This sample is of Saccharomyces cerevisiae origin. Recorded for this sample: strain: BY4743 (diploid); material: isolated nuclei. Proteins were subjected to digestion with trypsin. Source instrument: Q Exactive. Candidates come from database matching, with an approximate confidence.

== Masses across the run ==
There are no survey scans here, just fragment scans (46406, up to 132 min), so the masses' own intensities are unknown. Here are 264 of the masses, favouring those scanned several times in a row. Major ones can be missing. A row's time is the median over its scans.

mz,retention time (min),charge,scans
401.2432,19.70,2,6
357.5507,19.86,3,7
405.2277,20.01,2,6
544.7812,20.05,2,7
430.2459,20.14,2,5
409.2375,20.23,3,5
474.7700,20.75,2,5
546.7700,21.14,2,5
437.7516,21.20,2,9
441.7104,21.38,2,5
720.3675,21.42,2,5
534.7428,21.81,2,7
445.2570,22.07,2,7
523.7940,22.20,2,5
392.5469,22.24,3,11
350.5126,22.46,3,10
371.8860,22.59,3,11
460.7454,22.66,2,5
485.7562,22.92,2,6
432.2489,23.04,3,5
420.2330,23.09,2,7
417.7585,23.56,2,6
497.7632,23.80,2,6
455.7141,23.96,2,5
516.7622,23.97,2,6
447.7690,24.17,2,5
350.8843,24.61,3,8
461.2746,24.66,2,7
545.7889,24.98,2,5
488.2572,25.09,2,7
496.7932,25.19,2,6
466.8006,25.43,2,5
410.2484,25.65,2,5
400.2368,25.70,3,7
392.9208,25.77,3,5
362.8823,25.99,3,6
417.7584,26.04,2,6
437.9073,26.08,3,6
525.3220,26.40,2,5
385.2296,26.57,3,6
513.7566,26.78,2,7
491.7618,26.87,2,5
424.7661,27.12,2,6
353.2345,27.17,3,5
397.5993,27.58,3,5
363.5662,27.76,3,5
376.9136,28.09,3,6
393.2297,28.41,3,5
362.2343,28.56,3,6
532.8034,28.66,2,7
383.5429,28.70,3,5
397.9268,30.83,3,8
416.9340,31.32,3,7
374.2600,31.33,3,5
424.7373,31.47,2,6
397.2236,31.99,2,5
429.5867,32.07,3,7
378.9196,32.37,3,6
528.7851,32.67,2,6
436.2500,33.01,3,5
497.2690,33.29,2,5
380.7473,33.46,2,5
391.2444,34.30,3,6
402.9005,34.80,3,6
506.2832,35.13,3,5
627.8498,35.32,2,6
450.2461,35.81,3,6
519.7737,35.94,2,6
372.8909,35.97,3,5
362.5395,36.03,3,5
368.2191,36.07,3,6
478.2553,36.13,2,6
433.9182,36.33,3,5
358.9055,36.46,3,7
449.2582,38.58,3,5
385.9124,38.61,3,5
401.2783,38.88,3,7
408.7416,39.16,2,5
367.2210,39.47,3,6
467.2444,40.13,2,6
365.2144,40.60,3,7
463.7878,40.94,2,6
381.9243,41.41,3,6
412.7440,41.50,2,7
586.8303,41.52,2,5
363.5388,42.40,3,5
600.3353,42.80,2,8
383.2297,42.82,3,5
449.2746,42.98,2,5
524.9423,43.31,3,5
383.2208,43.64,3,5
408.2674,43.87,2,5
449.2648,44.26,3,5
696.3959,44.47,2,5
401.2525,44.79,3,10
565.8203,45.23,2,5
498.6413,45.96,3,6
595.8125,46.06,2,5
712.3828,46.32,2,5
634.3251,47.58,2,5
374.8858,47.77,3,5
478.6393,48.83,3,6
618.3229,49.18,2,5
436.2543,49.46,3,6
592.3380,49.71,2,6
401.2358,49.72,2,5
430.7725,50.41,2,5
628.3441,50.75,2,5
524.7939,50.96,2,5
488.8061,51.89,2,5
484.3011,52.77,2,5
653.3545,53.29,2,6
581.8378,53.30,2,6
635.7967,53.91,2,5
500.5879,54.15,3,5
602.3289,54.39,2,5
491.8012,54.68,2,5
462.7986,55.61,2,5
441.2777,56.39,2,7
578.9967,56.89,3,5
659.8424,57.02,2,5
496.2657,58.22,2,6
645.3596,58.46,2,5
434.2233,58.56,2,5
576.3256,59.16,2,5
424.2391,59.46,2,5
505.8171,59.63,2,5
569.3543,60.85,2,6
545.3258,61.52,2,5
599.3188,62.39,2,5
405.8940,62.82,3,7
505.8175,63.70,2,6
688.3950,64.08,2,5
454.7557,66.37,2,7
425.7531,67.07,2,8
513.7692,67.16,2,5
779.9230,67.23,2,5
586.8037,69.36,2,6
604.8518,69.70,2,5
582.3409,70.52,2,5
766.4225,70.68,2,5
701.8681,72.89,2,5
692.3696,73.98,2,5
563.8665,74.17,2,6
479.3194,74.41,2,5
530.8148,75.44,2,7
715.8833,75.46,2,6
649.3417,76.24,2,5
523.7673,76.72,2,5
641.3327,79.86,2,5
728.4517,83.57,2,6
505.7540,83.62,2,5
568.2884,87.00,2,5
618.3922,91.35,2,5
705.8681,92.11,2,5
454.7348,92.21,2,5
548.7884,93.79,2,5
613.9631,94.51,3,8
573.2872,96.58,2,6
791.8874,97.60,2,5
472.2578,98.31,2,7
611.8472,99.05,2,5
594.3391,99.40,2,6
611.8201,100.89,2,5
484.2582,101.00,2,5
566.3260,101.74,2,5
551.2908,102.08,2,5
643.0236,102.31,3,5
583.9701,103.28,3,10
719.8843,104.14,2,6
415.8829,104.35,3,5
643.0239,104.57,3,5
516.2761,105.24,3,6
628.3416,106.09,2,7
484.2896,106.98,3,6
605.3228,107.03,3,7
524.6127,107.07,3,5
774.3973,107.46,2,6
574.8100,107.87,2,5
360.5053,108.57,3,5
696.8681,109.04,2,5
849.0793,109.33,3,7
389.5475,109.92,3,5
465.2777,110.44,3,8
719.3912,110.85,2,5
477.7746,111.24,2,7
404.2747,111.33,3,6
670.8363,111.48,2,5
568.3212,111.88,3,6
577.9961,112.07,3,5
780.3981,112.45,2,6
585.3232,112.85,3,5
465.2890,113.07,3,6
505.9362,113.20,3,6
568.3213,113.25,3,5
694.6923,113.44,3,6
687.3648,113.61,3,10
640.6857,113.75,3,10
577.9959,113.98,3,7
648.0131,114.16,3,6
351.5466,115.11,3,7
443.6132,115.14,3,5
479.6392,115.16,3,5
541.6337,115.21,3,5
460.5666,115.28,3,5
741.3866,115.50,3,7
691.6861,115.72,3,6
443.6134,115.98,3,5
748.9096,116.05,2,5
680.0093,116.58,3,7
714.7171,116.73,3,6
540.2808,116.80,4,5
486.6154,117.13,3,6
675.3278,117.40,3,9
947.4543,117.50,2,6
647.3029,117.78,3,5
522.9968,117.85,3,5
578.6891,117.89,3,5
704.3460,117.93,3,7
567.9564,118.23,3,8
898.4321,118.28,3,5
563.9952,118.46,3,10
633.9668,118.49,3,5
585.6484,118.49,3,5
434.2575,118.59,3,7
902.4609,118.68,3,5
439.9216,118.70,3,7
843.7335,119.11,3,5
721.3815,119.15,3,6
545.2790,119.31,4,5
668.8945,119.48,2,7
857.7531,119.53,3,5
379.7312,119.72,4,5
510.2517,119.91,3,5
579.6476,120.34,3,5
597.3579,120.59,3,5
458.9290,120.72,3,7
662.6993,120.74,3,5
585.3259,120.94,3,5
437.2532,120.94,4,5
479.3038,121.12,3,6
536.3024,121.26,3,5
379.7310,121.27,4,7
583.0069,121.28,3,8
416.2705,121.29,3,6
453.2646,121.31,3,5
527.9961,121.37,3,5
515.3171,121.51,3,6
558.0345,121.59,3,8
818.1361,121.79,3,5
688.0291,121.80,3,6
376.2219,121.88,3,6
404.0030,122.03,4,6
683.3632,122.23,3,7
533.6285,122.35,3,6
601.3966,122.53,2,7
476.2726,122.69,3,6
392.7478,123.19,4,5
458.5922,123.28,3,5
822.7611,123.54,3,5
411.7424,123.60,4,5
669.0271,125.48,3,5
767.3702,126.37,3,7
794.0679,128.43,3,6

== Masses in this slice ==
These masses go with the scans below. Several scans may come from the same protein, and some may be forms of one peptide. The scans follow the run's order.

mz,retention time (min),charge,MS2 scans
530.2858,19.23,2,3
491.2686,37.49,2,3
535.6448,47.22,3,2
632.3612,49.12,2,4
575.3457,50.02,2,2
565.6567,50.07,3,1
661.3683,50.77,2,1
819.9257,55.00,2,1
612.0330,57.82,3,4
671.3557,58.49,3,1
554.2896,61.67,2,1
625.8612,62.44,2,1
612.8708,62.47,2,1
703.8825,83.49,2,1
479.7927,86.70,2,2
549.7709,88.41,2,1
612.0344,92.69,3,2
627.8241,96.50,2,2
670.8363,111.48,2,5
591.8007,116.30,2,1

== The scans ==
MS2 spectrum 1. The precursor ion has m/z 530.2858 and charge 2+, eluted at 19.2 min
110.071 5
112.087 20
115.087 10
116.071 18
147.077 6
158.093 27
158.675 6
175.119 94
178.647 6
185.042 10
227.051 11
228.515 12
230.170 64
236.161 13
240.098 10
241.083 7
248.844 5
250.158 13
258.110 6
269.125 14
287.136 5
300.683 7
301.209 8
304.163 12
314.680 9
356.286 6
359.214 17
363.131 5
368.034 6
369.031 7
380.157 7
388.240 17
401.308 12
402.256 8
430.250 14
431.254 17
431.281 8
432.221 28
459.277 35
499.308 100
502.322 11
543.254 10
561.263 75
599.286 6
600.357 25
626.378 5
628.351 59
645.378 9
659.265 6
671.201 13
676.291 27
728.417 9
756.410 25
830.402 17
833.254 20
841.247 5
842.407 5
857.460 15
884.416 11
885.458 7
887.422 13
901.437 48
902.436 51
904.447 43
Identified fragments: 175.119 [y1] | 304.163 [y2] | 628.351 [b4] | 756.410 [b5] | 885.458 [b6] | 158.093 [y1-NH3] | 287.136 [y2-NH3] | 600.357 [a4] | 728.417 [a5] | 857.460 [a6] | 112.087 [imm. R-NH3] | 230.170 [tag ion]
First choice: (+229.16)-SDVPQER
Conf.: low, 55%

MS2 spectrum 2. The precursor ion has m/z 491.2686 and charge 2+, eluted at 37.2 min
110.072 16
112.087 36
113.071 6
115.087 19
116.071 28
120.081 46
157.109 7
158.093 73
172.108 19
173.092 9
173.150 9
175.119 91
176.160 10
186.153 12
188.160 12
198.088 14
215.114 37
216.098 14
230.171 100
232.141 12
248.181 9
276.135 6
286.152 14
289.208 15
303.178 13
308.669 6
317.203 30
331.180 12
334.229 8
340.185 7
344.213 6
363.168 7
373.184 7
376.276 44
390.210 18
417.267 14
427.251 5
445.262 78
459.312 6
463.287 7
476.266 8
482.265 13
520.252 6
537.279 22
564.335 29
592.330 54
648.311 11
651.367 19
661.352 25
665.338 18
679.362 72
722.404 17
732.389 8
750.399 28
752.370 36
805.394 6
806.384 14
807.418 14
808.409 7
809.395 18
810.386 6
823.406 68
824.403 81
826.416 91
Identified fragments: 175.119 [y1] | 232.141 [y2] | 303.178 [y3] | 390.210 [y4] | 537.279 [y5] | 665.338 [y6] | 317.203 [b1] | 445.262 [b2] | 592.330 [b3] | 679.362 [b4] | 750.399 [b5] | 807.418 [b6] | 157.109 [y1-H2O] | 158.093 [y1-NH3] | 215.114 [y2-NH3] | 286.152 [y3-NH3] | 373.184 [y4-NH3] | 520.252 [y5-NH3] | 648.311 [y6-NH3] | 427.251 [b2-H2O] | 661.352 [b4-H2O] | 732.389 [b5-H2O] | 289.208 [a1] | 417.267 [a2] | 564.335 [a3] | 651.367 [a4] | 722.404 [a5] | 482.265 [parent-H2O++] | 198.088 [int(SAG-H2O)] | 216.098 [int(SAG)] | 276.135 [int(QF)] | 363.168 [int(QFS)] | 112.087 [imm. R-NH3] | 120.081 [imm. F] | 230.171 [tag ion]
First choice: (+229.16)-SQFSAGR
Conf.: very high, 99%

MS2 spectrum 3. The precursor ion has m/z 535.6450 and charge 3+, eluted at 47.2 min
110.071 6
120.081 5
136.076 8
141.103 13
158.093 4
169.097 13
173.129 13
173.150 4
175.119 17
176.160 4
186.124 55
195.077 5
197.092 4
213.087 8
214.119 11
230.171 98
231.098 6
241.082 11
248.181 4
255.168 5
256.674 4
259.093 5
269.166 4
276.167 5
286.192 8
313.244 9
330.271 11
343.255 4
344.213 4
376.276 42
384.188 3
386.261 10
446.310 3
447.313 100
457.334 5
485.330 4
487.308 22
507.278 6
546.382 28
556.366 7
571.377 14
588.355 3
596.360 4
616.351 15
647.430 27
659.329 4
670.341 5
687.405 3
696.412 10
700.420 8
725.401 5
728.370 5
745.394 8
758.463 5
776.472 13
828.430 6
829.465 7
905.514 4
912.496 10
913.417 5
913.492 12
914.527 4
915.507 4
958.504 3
Identified fragments: 376.276 [y1] | 447.313 [y2] | 546.382 [y3] | 647.430 [y4] | 776.472 [y5] | 905.514 [y6] | 696.412 [y8++] | 214.119 [b2] | 571.377 [b3] | 286.192 [b3++] | 700.420 [b4] | 829.465 [b5] | 958.504 [b6] | 758.463 [y5-H2O] | 687.405 [y8-H2O++] | 197.092 [b2-NH3] | 186.124 [a2] | 213.087 [int(ET-H2O)] | 231.098 [int(ET)] | 241.082 [int(EE-H2O)] | 259.093 [int(EE)] | 457.334 [int(VK(+229.16))] | 487.308 [int(K(+229.16)E)] | 616.351 [int(K(+229.16)EE)] | 745.394 [int(K(+229.16)EEE)] | 230.171 [tag ion]
First choice: NVK(+229.16)EEETVAK(+229.16)
Conf.: very high, 99%

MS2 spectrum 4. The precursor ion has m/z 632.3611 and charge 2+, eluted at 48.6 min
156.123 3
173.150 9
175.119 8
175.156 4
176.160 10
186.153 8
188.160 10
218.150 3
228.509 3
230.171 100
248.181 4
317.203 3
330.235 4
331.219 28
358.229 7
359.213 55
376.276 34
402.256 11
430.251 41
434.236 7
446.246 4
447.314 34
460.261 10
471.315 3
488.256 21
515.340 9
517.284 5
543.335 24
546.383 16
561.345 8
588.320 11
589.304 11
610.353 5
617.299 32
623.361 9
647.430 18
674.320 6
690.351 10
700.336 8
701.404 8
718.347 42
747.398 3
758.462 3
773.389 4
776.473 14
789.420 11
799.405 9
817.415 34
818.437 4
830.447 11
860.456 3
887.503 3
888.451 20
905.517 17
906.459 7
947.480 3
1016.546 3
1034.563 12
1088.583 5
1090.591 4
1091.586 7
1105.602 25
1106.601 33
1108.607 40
Relative to scan 3, the neutral mass is about 341.21 Da lighter. The peaks in common include scan 3's y1, y2, y3, y4, y5 and y6. Moved by the same mass: that scan's b4 to 359.213 (b1 here), b5 to 488.256 (b2 here), b6 to 617.299 (b3 here).
Identified fragments: 376.276 [y1] | 447.314 [y2] | 546.383 [y3] | 647.430 [y4] | 776.473 [y5] | 905.517 [y6] | 359.213 [b1] | 488.256 [b2] | 617.299 [b3] | 718.347 [b4] | 817.415 [b5] | 888.451 [b6] | 758.462 [y5-H2O] | 887.503 [y6-H2O] | 700.336 [b4-H2O] | 799.405 [b5-H2O] | 331.219 [a1] | 460.261 [a2] | 589.304 [a3] | 690.351 [a4] | 789.420 [a5] | 860.456 [a6] | 623.361 [parent-H2O++] | 230.171 [tag ion]
First choice: (+229.16)-EEETVAK(+229.16)
Conf.: very high, 99%

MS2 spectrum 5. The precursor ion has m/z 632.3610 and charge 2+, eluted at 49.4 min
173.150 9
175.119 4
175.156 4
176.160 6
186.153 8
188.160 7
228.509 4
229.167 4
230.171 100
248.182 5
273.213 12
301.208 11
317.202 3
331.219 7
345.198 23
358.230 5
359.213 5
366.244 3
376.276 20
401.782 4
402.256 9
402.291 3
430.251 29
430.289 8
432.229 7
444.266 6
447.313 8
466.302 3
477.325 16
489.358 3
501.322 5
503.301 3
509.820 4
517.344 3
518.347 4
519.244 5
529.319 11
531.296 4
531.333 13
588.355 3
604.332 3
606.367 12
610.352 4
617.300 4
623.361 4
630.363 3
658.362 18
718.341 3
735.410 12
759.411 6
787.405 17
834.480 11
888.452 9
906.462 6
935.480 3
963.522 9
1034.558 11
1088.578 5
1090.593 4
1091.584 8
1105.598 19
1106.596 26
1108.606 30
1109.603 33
The same precursor as scan 4. Shared peaks include that scan's b1, b3, b4, b6, y1 and y2.
Identified fragments: 376.276 [y1] | 447.313 [y2] | 359.213 [b1] | 617.300 [b3] | 718.341 [b4] | 888.452 [b6] | 430.289 [y2-NH3] | 331.219 [a1] | 623.361 [parent-H2O++] | 230.171 [tag ion]
First choice: (+229.16)-EEETVAK(+229.16)
Conf.: high, 90%

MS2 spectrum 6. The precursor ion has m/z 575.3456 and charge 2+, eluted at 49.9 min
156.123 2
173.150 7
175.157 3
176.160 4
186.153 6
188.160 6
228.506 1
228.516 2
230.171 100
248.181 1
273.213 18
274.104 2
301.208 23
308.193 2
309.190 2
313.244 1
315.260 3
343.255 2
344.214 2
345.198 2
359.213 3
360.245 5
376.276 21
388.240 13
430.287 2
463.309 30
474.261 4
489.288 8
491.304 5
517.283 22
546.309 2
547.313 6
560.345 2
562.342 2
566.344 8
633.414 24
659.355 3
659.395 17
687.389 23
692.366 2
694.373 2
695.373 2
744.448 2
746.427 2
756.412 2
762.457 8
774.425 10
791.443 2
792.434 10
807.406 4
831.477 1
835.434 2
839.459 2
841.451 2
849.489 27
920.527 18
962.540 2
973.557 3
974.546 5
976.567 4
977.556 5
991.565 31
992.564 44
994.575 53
Identified fragments: 376.276 [y1] | 463.309 [y2] | 633.414 [y4] | 762.457 [y5] | 849.489 [y6] | 301.208 [b1] | 388.240 [b2] | 517.283 [b3] | 687.389 [b5] | 774.425 [b6] | 744.448 [y5-H2O] | 831.477 [y6-H2O] | 756.412 [b6-H2O] | 273.213 [a1] | 360.245 [a2] | 489.288 [a3] | 659.395 [a5] | 746.427 [a6] | 566.344 [parent-H2O++] | 274.104 [int(SEG)] | 230.171 [tag ion]
First choice: (+229.16)-ASEGISK(+229.16)
Conf.: high, 95%

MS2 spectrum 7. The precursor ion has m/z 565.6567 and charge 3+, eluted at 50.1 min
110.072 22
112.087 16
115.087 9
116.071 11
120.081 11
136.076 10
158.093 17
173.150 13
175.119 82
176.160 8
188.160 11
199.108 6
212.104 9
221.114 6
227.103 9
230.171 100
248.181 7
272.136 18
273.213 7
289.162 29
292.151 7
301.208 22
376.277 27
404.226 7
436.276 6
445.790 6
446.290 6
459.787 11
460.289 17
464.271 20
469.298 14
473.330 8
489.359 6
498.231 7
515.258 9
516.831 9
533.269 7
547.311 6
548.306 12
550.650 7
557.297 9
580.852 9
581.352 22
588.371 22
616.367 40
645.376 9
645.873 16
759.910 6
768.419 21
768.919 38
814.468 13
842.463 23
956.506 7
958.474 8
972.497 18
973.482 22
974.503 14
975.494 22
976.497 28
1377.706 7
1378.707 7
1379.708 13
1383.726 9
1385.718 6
Identified fragments: 175.119 [y1] | 404.226 [y3] | 533.269 [y4] | 459.787 [b4++] | 580.852 [b6++] | 645.376 [b7++] | 158.093 [y1-NH3] | 515.258 [y4-H2O] | 112.087 [imm. R-NH3] | 230.171 [tag ion] | 460.289 [b4++ isotope] | 581.352 [b6++ isotope] | 645.873 [b7++ isotope]
First choice: (+229.16)-TK(+229.16)TELEETQR via the M+2 peak
Conf.: low, 60%

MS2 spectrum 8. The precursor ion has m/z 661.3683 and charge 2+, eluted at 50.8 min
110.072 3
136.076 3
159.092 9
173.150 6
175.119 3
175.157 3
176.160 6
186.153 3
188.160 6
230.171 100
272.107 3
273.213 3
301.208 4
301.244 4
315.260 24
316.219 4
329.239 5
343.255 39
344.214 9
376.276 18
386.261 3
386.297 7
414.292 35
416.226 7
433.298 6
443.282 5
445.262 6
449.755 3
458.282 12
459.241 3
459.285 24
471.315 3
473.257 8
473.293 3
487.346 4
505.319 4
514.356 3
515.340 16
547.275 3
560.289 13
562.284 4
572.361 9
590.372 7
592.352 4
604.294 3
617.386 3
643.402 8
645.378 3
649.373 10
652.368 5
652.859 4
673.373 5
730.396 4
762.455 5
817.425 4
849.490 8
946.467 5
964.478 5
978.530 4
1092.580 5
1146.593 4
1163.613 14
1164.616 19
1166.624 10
Identified fragments: 376.276 [y1] | 505.319 [y2] | 592.352 [y3] | 649.373 [y4] | 762.455 [y5] | 849.490 [y6] | 978.530 [y7] | 344.214 [b1] | 473.257 [b2] | 560.289 [b3] | 673.373 [b4] | 730.396 [b5] | 817.425 [b6] | 946.467 [b7] | 316.219 [a1] | 445.262 [a2] | 645.378 [a4] | 652.368 [parent-H2O++] | 652.859 [parent-NH3++] | 230.171 [tag ion]
First choice: (+229.16)-NESLGSEK(+229.16)
Conf.: very high, 99%

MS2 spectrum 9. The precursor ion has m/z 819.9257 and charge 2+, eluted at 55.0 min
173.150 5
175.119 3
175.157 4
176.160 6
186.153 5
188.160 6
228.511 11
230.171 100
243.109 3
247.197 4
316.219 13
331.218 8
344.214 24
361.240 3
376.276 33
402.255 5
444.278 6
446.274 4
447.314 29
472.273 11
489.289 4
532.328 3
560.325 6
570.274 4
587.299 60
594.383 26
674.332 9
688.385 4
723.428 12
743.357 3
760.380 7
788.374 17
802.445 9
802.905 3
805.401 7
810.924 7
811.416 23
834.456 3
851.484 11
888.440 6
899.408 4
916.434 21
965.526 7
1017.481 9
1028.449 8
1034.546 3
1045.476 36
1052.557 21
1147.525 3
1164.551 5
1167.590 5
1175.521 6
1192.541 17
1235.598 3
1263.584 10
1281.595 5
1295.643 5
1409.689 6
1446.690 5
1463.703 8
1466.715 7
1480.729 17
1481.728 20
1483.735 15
Identified fragments: 376.276 [y1] | 447.314 [y2] | 594.383 [y3] | 723.428 [y4] | 851.484 [y5] | 965.526 [y6] | 1052.557 [y7] | 1167.590 [y8] | 1295.643 [y9] | 344.214 [b1] | 472.273 [b2] | 587.299 [b3] | 674.332 [b4] | 788.374 [b5] | 916.434 [b6] | 1045.476 [b7] | 1192.541 [b8] | 1263.584 [b9] | 834.456 [y5-NH3] | 1034.546 [y7-H2O] | 570.274 [b3-NH3] | 899.408 [b6-NH3] | 1028.449 [b7-NH3] | 1175.521 [b8-NH3] | 316.219 [a1] | 444.278 [a2] | 760.380 [a5] | 888.440 [a6] | 1017.481 [a7] | 1164.551 [a8] | 810.924 [parent-H2O++] | 811.416 [parent-NH3++] | 243.109 [int(NQ)] | 230.171 [tag ion]
First choice: (+229.16)-NQDSNQEFAK(+229.16)
Conf.: very high, 99%

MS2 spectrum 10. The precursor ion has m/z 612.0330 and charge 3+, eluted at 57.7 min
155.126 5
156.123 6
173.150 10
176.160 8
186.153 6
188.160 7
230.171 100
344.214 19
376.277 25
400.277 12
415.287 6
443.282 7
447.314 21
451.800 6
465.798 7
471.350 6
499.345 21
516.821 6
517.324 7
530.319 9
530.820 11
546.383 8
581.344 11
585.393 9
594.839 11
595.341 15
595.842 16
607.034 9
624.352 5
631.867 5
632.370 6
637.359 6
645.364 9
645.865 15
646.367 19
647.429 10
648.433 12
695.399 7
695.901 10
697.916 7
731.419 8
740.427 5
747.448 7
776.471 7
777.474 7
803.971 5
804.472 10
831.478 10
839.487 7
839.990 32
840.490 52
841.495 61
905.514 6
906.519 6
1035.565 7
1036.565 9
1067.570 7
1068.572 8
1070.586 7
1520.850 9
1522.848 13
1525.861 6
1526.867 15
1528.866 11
Compared with scan 3, this peptide measures about 229.16 Da heavier. The peaks in common include that scan's y1, y2, y3, y4, y5 and y6. Moved by the same mass: that scan's b2 to 443.282.
Identified fragments: 376.277 [y1] | 447.314 [y2] | 546.383 [y3] | 647.429 [y4] | 776.471 [y5] | 905.514 [y6] | 344.214 [b1] | 443.282 [b2] | 415.287 [a2] | 230.171 [tag ion] | 906.519 [y6 isotope]
First choice: (+229.16)-NVK(+229.16)EEETVAK(+229.16)
Conf.: high, 90%

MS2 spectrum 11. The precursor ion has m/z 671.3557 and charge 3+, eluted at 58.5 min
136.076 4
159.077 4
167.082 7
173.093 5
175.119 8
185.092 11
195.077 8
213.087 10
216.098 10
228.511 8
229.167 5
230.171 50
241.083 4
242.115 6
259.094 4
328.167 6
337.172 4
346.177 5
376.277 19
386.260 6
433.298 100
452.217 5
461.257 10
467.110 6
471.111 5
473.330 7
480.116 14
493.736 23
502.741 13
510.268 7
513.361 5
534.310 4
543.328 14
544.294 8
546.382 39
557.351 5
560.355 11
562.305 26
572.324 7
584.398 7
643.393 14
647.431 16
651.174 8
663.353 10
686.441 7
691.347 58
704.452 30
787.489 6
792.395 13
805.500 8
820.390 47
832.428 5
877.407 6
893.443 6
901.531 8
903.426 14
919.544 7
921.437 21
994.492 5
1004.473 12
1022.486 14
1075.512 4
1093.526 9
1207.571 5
Identified fragments: 376.277 [y1] | 433.298 [y2] | 546.382 [y3] | 647.431 [y4] | 704.452 [y5] | 805.500 [y6] | 919.544 [y7] | 461.257 [b3] | 562.305 [b4] | 691.347 [b5] | 820.390 [b6] | 921.437 [b7] | 1022.486 [b8] | 1093.526 [b9] | 1207.571 [b10] | 686.441 [y5-H2O] | 787.489 [y6-H2O] | 901.531 [y7-H2O] | 544.294 [b4-H2O] | 903.426 [b7-H2O] | 1004.473 [b8-H2O] | 1075.512 [b9-H2O] | 534.310 [a4] | 663.353 [a5] | 792.395 [a6] | 893.443 [a7] | 994.492 [a8] | 159.077 [int(TG)] | 173.093 [int(TA)] | 216.098 [int(NT)] | 241.083 [int(EE-H2O)] | 259.094 [int(EE)] | 230.171 [tag ion]
First choice: (+229.16)-SGSTEETTANTGTIGK(+229.16)
Conf.: very high, 99%

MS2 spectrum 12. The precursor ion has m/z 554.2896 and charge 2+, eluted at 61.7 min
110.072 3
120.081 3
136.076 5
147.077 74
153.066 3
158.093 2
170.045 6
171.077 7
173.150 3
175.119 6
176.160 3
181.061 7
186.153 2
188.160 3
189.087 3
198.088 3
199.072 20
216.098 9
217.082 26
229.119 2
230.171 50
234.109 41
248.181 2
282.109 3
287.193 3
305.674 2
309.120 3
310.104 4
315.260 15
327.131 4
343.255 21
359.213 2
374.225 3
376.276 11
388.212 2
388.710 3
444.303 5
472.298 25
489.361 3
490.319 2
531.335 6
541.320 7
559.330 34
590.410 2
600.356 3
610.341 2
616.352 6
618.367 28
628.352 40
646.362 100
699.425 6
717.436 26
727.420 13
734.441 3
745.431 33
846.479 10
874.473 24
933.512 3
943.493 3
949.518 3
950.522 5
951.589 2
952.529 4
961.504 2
Identified fragments: 147.077 [y1] | 234.109 [y2] | 343.255 [b1] | 472.298 [b2] | 559.330 [b3] | 646.362 [b4] | 745.431 [b5] | 874.473 [b6] | 961.504 [b7] | 216.098 [y2-H2O] | 217.082 [y2-NH3] | 541.320 [b3-H2O] | 628.352 [b4-H2O] | 727.420 [b5-H2O] | 943.493 [b7-H2O] | 315.260 [a1] | 444.303 [a2] | 531.335 [a3] | 618.367 [a4] | 717.436 [a5] | 846.479 [a6] | 933.512 [a7] | 229.119 [int(VE)] | 230.171 [tag ion]
First choice: (+229.16)-IESSVESQ
Conf.: very high, 99%

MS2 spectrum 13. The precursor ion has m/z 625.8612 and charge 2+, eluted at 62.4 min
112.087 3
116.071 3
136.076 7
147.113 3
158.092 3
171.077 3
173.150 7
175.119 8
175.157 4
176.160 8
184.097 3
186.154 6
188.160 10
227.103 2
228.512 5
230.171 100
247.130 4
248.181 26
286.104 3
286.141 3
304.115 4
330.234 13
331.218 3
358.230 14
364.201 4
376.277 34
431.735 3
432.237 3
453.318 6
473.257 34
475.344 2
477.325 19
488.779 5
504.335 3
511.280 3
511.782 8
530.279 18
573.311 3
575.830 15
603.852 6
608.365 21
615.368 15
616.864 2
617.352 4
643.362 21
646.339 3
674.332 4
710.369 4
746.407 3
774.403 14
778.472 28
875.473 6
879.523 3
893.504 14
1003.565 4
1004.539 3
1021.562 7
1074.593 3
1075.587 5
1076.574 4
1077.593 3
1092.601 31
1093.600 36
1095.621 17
Identified fragments: 376.277 [y1] | 477.325 [y2] | 608.365 [y3] | 778.472 [y5] | 893.504 [y6] | 358.230 [b1] | 473.257 [b2] | 643.362 [b4] | 774.403 [b5] | 330.234 [a1] | 615.368 [a4] | 746.407 [a5] | 616.864 [parent-H2O++] | 617.352 [parent-NH3++] | 286.141 [int(DLG)] | 230.171 [tag ion]
First choice: (+229.16)-QDLGMTK(+229.16)
Conf.: moderate, 75%
Close rivals: (+229.16)-QDGLMTK(+229.16) (very low, 10%)

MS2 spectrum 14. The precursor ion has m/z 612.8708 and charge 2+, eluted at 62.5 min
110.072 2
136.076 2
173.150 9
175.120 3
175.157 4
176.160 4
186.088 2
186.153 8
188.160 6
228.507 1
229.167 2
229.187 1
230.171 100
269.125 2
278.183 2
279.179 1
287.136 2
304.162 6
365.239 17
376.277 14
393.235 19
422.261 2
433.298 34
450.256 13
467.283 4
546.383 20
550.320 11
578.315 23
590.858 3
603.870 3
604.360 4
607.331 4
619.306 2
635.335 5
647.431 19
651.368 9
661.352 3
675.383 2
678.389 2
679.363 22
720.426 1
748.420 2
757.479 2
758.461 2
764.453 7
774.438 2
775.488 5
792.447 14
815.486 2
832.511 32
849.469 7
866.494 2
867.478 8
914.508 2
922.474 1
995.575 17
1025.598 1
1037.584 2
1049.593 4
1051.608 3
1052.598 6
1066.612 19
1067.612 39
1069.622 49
Identified fragments: 376.277 [y1] | 433.298 [y2] | 546.383 [y3] | 647.431 [y4] | 775.488 [y5] | 832.511 [y6] | 393.235 [b1] | 450.256 [b2] | 578.315 [b3] | 679.363 [b4] | 792.447 [b5] | 849.469 [b6] | 757.479 [y5-H2O] | 758.461 [y5-NH3] | 815.486 [y6-NH3] | 661.352 [b4-H2O] | 774.438 [b5-H2O] | 365.239 [a1] | 422.261 [a2] | 550.320 [a3] | 651.368 [a4] | 764.453 [a5] | 603.870 [parent-H2O++] | 604.360 [parent-NH3++] | 186.088 [int(GQ)] | 269.125 [int(GQT-H2O)] | 287.136 [int(GQT)] | 136.076 [imm. Y] | 230.171 [tag ion]
First choice: (+229.16)-YGQTLGK(+229.16)
Conf.: very high, 99%

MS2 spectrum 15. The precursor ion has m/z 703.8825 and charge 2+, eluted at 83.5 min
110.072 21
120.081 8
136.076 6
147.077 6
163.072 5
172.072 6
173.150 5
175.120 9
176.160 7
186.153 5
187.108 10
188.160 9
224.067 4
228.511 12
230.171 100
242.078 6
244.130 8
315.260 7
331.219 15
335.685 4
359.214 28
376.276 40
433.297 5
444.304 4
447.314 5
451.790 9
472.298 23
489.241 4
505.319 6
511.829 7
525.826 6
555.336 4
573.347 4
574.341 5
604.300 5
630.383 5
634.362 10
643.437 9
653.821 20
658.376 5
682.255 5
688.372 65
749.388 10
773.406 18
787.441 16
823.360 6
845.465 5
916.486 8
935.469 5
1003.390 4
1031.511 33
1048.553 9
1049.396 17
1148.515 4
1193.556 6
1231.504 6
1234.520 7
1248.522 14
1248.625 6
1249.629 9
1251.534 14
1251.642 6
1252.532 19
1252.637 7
Identified fragments: 376.276 [y1] | 505.319 [y2] | 634.362 [y3] | 749.388 [y4] | 935.469 [y5] | 1048.553 [y6] | 359.214 [b1] | 472.298 [b2] | 658.376 [b3] | 773.406 [b4] | 331.219 [a1] | 444.304 [a2] | 630.383 [a3] | 230.171 [tag ion]
First choice: (+229.16)-ELWDEEK(+229.16)
Conf.: very high, 99%

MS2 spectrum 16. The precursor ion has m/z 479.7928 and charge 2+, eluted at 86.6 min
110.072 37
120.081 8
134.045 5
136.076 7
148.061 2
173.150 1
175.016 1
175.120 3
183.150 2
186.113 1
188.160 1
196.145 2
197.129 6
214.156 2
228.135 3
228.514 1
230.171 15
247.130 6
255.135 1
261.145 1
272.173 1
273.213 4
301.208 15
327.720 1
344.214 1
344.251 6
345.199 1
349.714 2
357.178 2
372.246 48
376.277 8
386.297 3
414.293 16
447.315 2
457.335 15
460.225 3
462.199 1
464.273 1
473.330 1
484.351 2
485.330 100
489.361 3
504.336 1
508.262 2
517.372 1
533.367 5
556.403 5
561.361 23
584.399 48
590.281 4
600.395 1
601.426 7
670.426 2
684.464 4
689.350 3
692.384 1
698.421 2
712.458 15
Identified fragments: 134.045 [y1] | 247.130 [y2] | 301.208 [b1] | 372.246 [b2] | 485.330 [b3] | 584.399 [b4] | 712.458 [b5] | 357.178 [y3-H2O] | 273.213 [a1] | 344.251 [a2] | 457.335 [a3] | 556.403 [a4] | 684.464 [a5] | 228.135 [int(VQ)] | 230.171 [tag ion]
First choice: (+229.16)-AAIVQID
Conf.: very high, 98%

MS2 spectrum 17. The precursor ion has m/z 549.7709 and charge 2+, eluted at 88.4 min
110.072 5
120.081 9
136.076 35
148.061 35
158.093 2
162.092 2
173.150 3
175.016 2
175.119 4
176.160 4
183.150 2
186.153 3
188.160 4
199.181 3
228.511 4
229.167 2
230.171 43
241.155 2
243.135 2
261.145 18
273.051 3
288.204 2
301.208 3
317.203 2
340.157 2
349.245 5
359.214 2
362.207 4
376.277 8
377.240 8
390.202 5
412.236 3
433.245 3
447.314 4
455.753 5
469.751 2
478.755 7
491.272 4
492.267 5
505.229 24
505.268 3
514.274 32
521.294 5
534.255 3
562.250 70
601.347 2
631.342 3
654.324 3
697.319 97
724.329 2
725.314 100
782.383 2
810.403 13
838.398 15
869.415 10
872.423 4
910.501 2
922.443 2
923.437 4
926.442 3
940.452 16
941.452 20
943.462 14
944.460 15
Identified fragments: 148.061 [y1] | 261.145 [y2] | 390.202 [b1] | 505.229 [b2] | 562.250 [b3] | 725.314 [b4] | 838.398 [b5] | 243.135 [y2-H2O] | 362.207 [a1] | 534.255 [a3] | 697.319 [a4] | 810.403 [a5] | 136.076 [imm. Y] | 230.171 [tag ion]
First choice: (+229.16)-C(+57.02)DGYILE
Conf.: very high, 98%

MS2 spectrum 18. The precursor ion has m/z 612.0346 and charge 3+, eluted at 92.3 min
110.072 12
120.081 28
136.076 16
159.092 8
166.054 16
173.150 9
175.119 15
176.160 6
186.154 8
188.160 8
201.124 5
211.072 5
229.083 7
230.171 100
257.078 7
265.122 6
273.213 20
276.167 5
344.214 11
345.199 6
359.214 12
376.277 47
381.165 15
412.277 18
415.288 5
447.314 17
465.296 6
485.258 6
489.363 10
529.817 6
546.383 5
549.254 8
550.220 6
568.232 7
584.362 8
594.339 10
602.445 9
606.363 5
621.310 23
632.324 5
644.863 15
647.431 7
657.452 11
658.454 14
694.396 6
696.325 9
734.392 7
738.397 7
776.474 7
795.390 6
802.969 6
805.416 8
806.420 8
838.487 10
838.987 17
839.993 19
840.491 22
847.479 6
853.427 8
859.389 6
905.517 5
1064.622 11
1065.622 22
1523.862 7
Same precursor as scan 10, but 35 min later. Shared peaks include that scan's b1, y1, y2, y3, y4, y5 and y6.
Identified fragments: 376.277 [y1] | 447.314 [y2] | 546.383 [y3] | 647.431 [y4] | 776.474 [y5] | 905.517 [y6] | 344.214 [b1] | 465.296 [b4++] | 529.817 [b5++] | 594.339 [b6++] | 644.863 [b7++] | 694.396 [b8++] | 415.288 [a2] | 606.363 [parent-NH3+++] | 230.171 [tag ion]
First choice: (+229.16)-NVK(+229.16)EEETVAK(+229.16)
Conf.: very high, 99%

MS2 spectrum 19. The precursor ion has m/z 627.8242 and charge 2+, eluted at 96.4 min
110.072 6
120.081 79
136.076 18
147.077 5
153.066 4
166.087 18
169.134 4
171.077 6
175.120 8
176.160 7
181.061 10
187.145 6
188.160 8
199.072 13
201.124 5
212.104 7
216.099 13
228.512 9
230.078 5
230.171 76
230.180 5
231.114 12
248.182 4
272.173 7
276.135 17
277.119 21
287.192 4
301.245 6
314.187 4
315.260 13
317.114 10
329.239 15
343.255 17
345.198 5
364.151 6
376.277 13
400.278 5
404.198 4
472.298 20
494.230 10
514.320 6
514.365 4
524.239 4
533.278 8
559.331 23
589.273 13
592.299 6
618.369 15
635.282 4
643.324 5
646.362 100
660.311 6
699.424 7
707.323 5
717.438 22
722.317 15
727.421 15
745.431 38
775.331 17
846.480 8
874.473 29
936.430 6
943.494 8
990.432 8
Against scan 12, the neutral mass is about 147.07 Da heavier. Shared peaks include that scan's b1, b2, b3, b4, b5 and b6.
Identified fragments: 166.087 [y1] | 343.255 [b1] | 472.298 [b2] | 559.331 [b3] | 646.362 [b4] | 745.431 [b5] | 874.473 [b6] | 276.135 [y2-H2O] | 277.119 [y2-NH3] | 364.151 [y3-NH3] | 727.421 [b5-H2O] | 943.494 [b7-H2O] | 315.260 [a1] | 618.369 [a4] | 717.438 [a5] | 846.480 [a6] | 216.099 [int(SQ)] | 120.081 [imm. F] | 230.171 [tag ion]
First choice: (+229.16)-IESSVESQF
Conf.: very high, 99%

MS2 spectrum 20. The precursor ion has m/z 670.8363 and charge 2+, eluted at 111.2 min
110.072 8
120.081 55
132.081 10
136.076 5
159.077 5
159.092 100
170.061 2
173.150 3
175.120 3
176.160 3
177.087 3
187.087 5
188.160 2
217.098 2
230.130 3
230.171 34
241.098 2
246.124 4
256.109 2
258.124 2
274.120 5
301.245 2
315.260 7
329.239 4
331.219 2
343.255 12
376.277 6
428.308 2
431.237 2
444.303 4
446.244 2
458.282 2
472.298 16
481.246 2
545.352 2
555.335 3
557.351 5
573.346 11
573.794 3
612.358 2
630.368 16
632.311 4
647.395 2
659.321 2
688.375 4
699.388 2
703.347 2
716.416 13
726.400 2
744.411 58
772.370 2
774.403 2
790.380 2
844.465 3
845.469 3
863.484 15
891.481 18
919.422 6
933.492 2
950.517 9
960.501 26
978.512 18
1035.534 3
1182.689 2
Identified fragments: 177.087 [y2] | 343.255 [b1] | 472.298 [b2] | 573.346 [b3] | 630.368 [b4] | 744.411 [b5] | 891.481 [b6] | 978.512 [b7] | 159.077 [y2-H2O] | 555.335 [b3-H2O] | 612.358 [b4-H2O] | 726.400 [b5-H2O] | 960.501 [b7-H2O] | 315.260 [a1] | 444.303 [a2] | 545.352 [a3] | 716.416 [a5] | 863.484 [a6] | 950.517 [a7] | 230.130 [int(WA-CO)] | 246.124 [int(SW-CO)] | 256.109 [int(SW-H2O)] | 258.124 [int(WA)] | 274.120 [int(SW)] | 120.081 [imm. F] | 159.092 [imm. W] | 230.171 [tag ion]
First choice: (+229.16)-IETGNFSWAS
Conf.: very high, 99%

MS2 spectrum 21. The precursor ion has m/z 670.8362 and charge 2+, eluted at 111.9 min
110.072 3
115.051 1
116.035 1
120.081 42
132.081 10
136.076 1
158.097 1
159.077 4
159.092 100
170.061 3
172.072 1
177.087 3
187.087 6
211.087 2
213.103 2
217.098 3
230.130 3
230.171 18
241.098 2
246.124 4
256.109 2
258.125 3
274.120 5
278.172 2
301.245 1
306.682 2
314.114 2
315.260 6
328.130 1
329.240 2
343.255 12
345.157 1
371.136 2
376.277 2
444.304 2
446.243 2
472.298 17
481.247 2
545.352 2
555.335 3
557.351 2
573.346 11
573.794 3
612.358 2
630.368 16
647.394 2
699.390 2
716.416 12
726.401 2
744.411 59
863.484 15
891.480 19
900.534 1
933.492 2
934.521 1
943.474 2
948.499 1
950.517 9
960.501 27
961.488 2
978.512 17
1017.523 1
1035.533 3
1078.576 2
The same precursor as scan 20. The peaks in common include scan 20's b1, b2, b3, b4, b5, b6, b7 and y2.
Identified fragments: 177.087 [y2] | 343.255 [b1] | 472.298 [b2] | 573.346 [b3] | 630.368 [b4] | 744.411 [b5] | 891.480 [b6] | 978.512 [b7] | 159.077 [y2-H2O] | 345.157 [y3-H2O] | 555.335 [b3-H2O] | 612.358 [b4-H2O] | 726.401 [b5-H2O] | 960.501 [b7-H2O] | 961.488 [b7-NH3] | 315.260 [a1] | 444.304 [a2] | 545.352 [a3] | 716.416 [a5] | 863.484 [a6] | 950.517 [a7] | 172.072 [int(GN)] | 230.130 [int(WA-CO)] | 246.124 [int(SW-CO)] | 256.109 [int(SW-H2O)] | 258.125 [int(WA)] | 274.120 [int(SW)] | 120.081 [imm. F] | 159.092 [imm. W] | 230.171 [tag ion]
First choice: (+229.16)-IETGNFSWAS
Conf.: very high, 99%

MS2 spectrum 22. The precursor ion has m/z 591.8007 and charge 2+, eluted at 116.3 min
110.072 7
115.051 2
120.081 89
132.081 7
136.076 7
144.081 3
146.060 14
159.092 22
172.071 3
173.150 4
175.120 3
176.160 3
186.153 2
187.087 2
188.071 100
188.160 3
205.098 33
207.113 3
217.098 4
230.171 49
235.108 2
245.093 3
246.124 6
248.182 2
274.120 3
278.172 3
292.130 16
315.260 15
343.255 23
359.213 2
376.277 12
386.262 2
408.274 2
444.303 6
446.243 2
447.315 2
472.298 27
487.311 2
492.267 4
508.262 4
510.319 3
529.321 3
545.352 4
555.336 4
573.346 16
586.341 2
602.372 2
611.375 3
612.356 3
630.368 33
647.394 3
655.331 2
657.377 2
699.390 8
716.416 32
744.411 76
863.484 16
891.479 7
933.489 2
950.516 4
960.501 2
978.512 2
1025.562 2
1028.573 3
Compared with scan 21, the neutral mass is about 158.07 Da lighter. The peaks in common include that scan's b1, b2, b3, b4, b5, b6 and b7.
Identified fragments: 205.098 [y1] | 292.130 [y2] | 343.255 [b1] | 472.298 [b2] | 573.346 [b3] | 630.368 [b4] | 744.411 [b5] | 891.479 [b6] | 978.512 [b7] | 187.087 [y1-H2O] | 274.120 [y2-H2O] | 555.336 [b3-H2O] | 612.356 [b4-H2O] | 960.501 [b7-H2O] | 315.260 [a1] | 444.303 [a2] | 545.352 [a3] | 602.372 [a4] | 716.416 [a5] | 863.484 [a6] | 950.516 [a7] | 172.071 [int(GN)] | 207.113 [int(FS-CO)] | 217.098 [int(FS-H2O)] | 235.108 [int(FS)] | 120.081 [imm. F] | 159.092 [imm. W] | 230.171 [tag ion]
First choice: (+229.16)-IETGNFSW
Conf.: very high, 99%

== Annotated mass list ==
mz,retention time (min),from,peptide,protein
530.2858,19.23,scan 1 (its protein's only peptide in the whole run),(+229.16)-SDVPQER (uncertain),"TOR2, if the peptide is right (rests on one peptide)"
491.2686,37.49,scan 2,(+229.16)-SQFSAGR,RPS8A
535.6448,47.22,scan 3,NVK(+229.16)EEETVAK(+229.16),RPS8A
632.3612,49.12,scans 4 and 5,(+229.16)-EEETVAK(+229.16),RPS8A
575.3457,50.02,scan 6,(+229.16)-ASEGISK(+229.16),RPS8A
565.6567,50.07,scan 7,(+229.16)-TK(+229.16)TELEETQR via the M+2 peak (uncertain),"KES1, if the peptide is right"
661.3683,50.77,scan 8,(+229.16)-NESLGSEK(+229.16),KES1
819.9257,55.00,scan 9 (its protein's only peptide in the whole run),(+229.16)-NQDSNQEFAK(+229.16),WBP1 (rests on one peptide)
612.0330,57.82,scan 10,(+229.16)-NVK(+229.16)EEETVAK(+229.16),RPS8A
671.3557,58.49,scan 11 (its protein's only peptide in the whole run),(+229.16)-SGSTEETTANTGTIGK(+229.16),TAF14 (rests on one peptide)
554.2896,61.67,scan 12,(+229.16)-IESSVESQ,RPS8A
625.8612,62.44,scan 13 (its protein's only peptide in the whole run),(+229.16)-QDLGMTK(+229.16) (uncertain),"PTH2, if the peptide is right (rests on one peptide)"
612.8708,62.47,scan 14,(+229.16)-YGQTLGK(+229.16),RPS8A
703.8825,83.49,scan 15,(+229.16)-ELWDEEK(+229.16),KES1
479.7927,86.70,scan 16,(+229.16)-AAIVQID,RPS8A
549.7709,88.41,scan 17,(+229.16)-C(+57.02)DGYILE,RPS8A
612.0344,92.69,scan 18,(+229.16)-NVK(+229.16)EEETVAK(+229.16),RPS8A
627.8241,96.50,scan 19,(+229.16)-IESSVESQF,RPS8A
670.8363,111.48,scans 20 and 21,(+229.16)-IETGNFSWAS,RPS8A
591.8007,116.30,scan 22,(+229.16)-IETGNFSW,RPS8A

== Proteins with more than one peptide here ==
- Scans 2, 3, 4, 5, 6, 10, 12, 14, 16, 17, 18, 19, 20, 21 and 22: 11 peptides of Small ribosomal subunit protein eS8A (RPS8A, P0CX39). These scans cover residues 60-74, 99-105, 117-123, 126-135, 152-164 and 179-185 of its 200 residues.
- Scans 8 and 15: 2 peptides of Oxysterol-binding protein homolog 4 (KES1, P35844). These scans cover residues 101-108 and 424-430 of its 434 residues. Scan 7 may belong here too.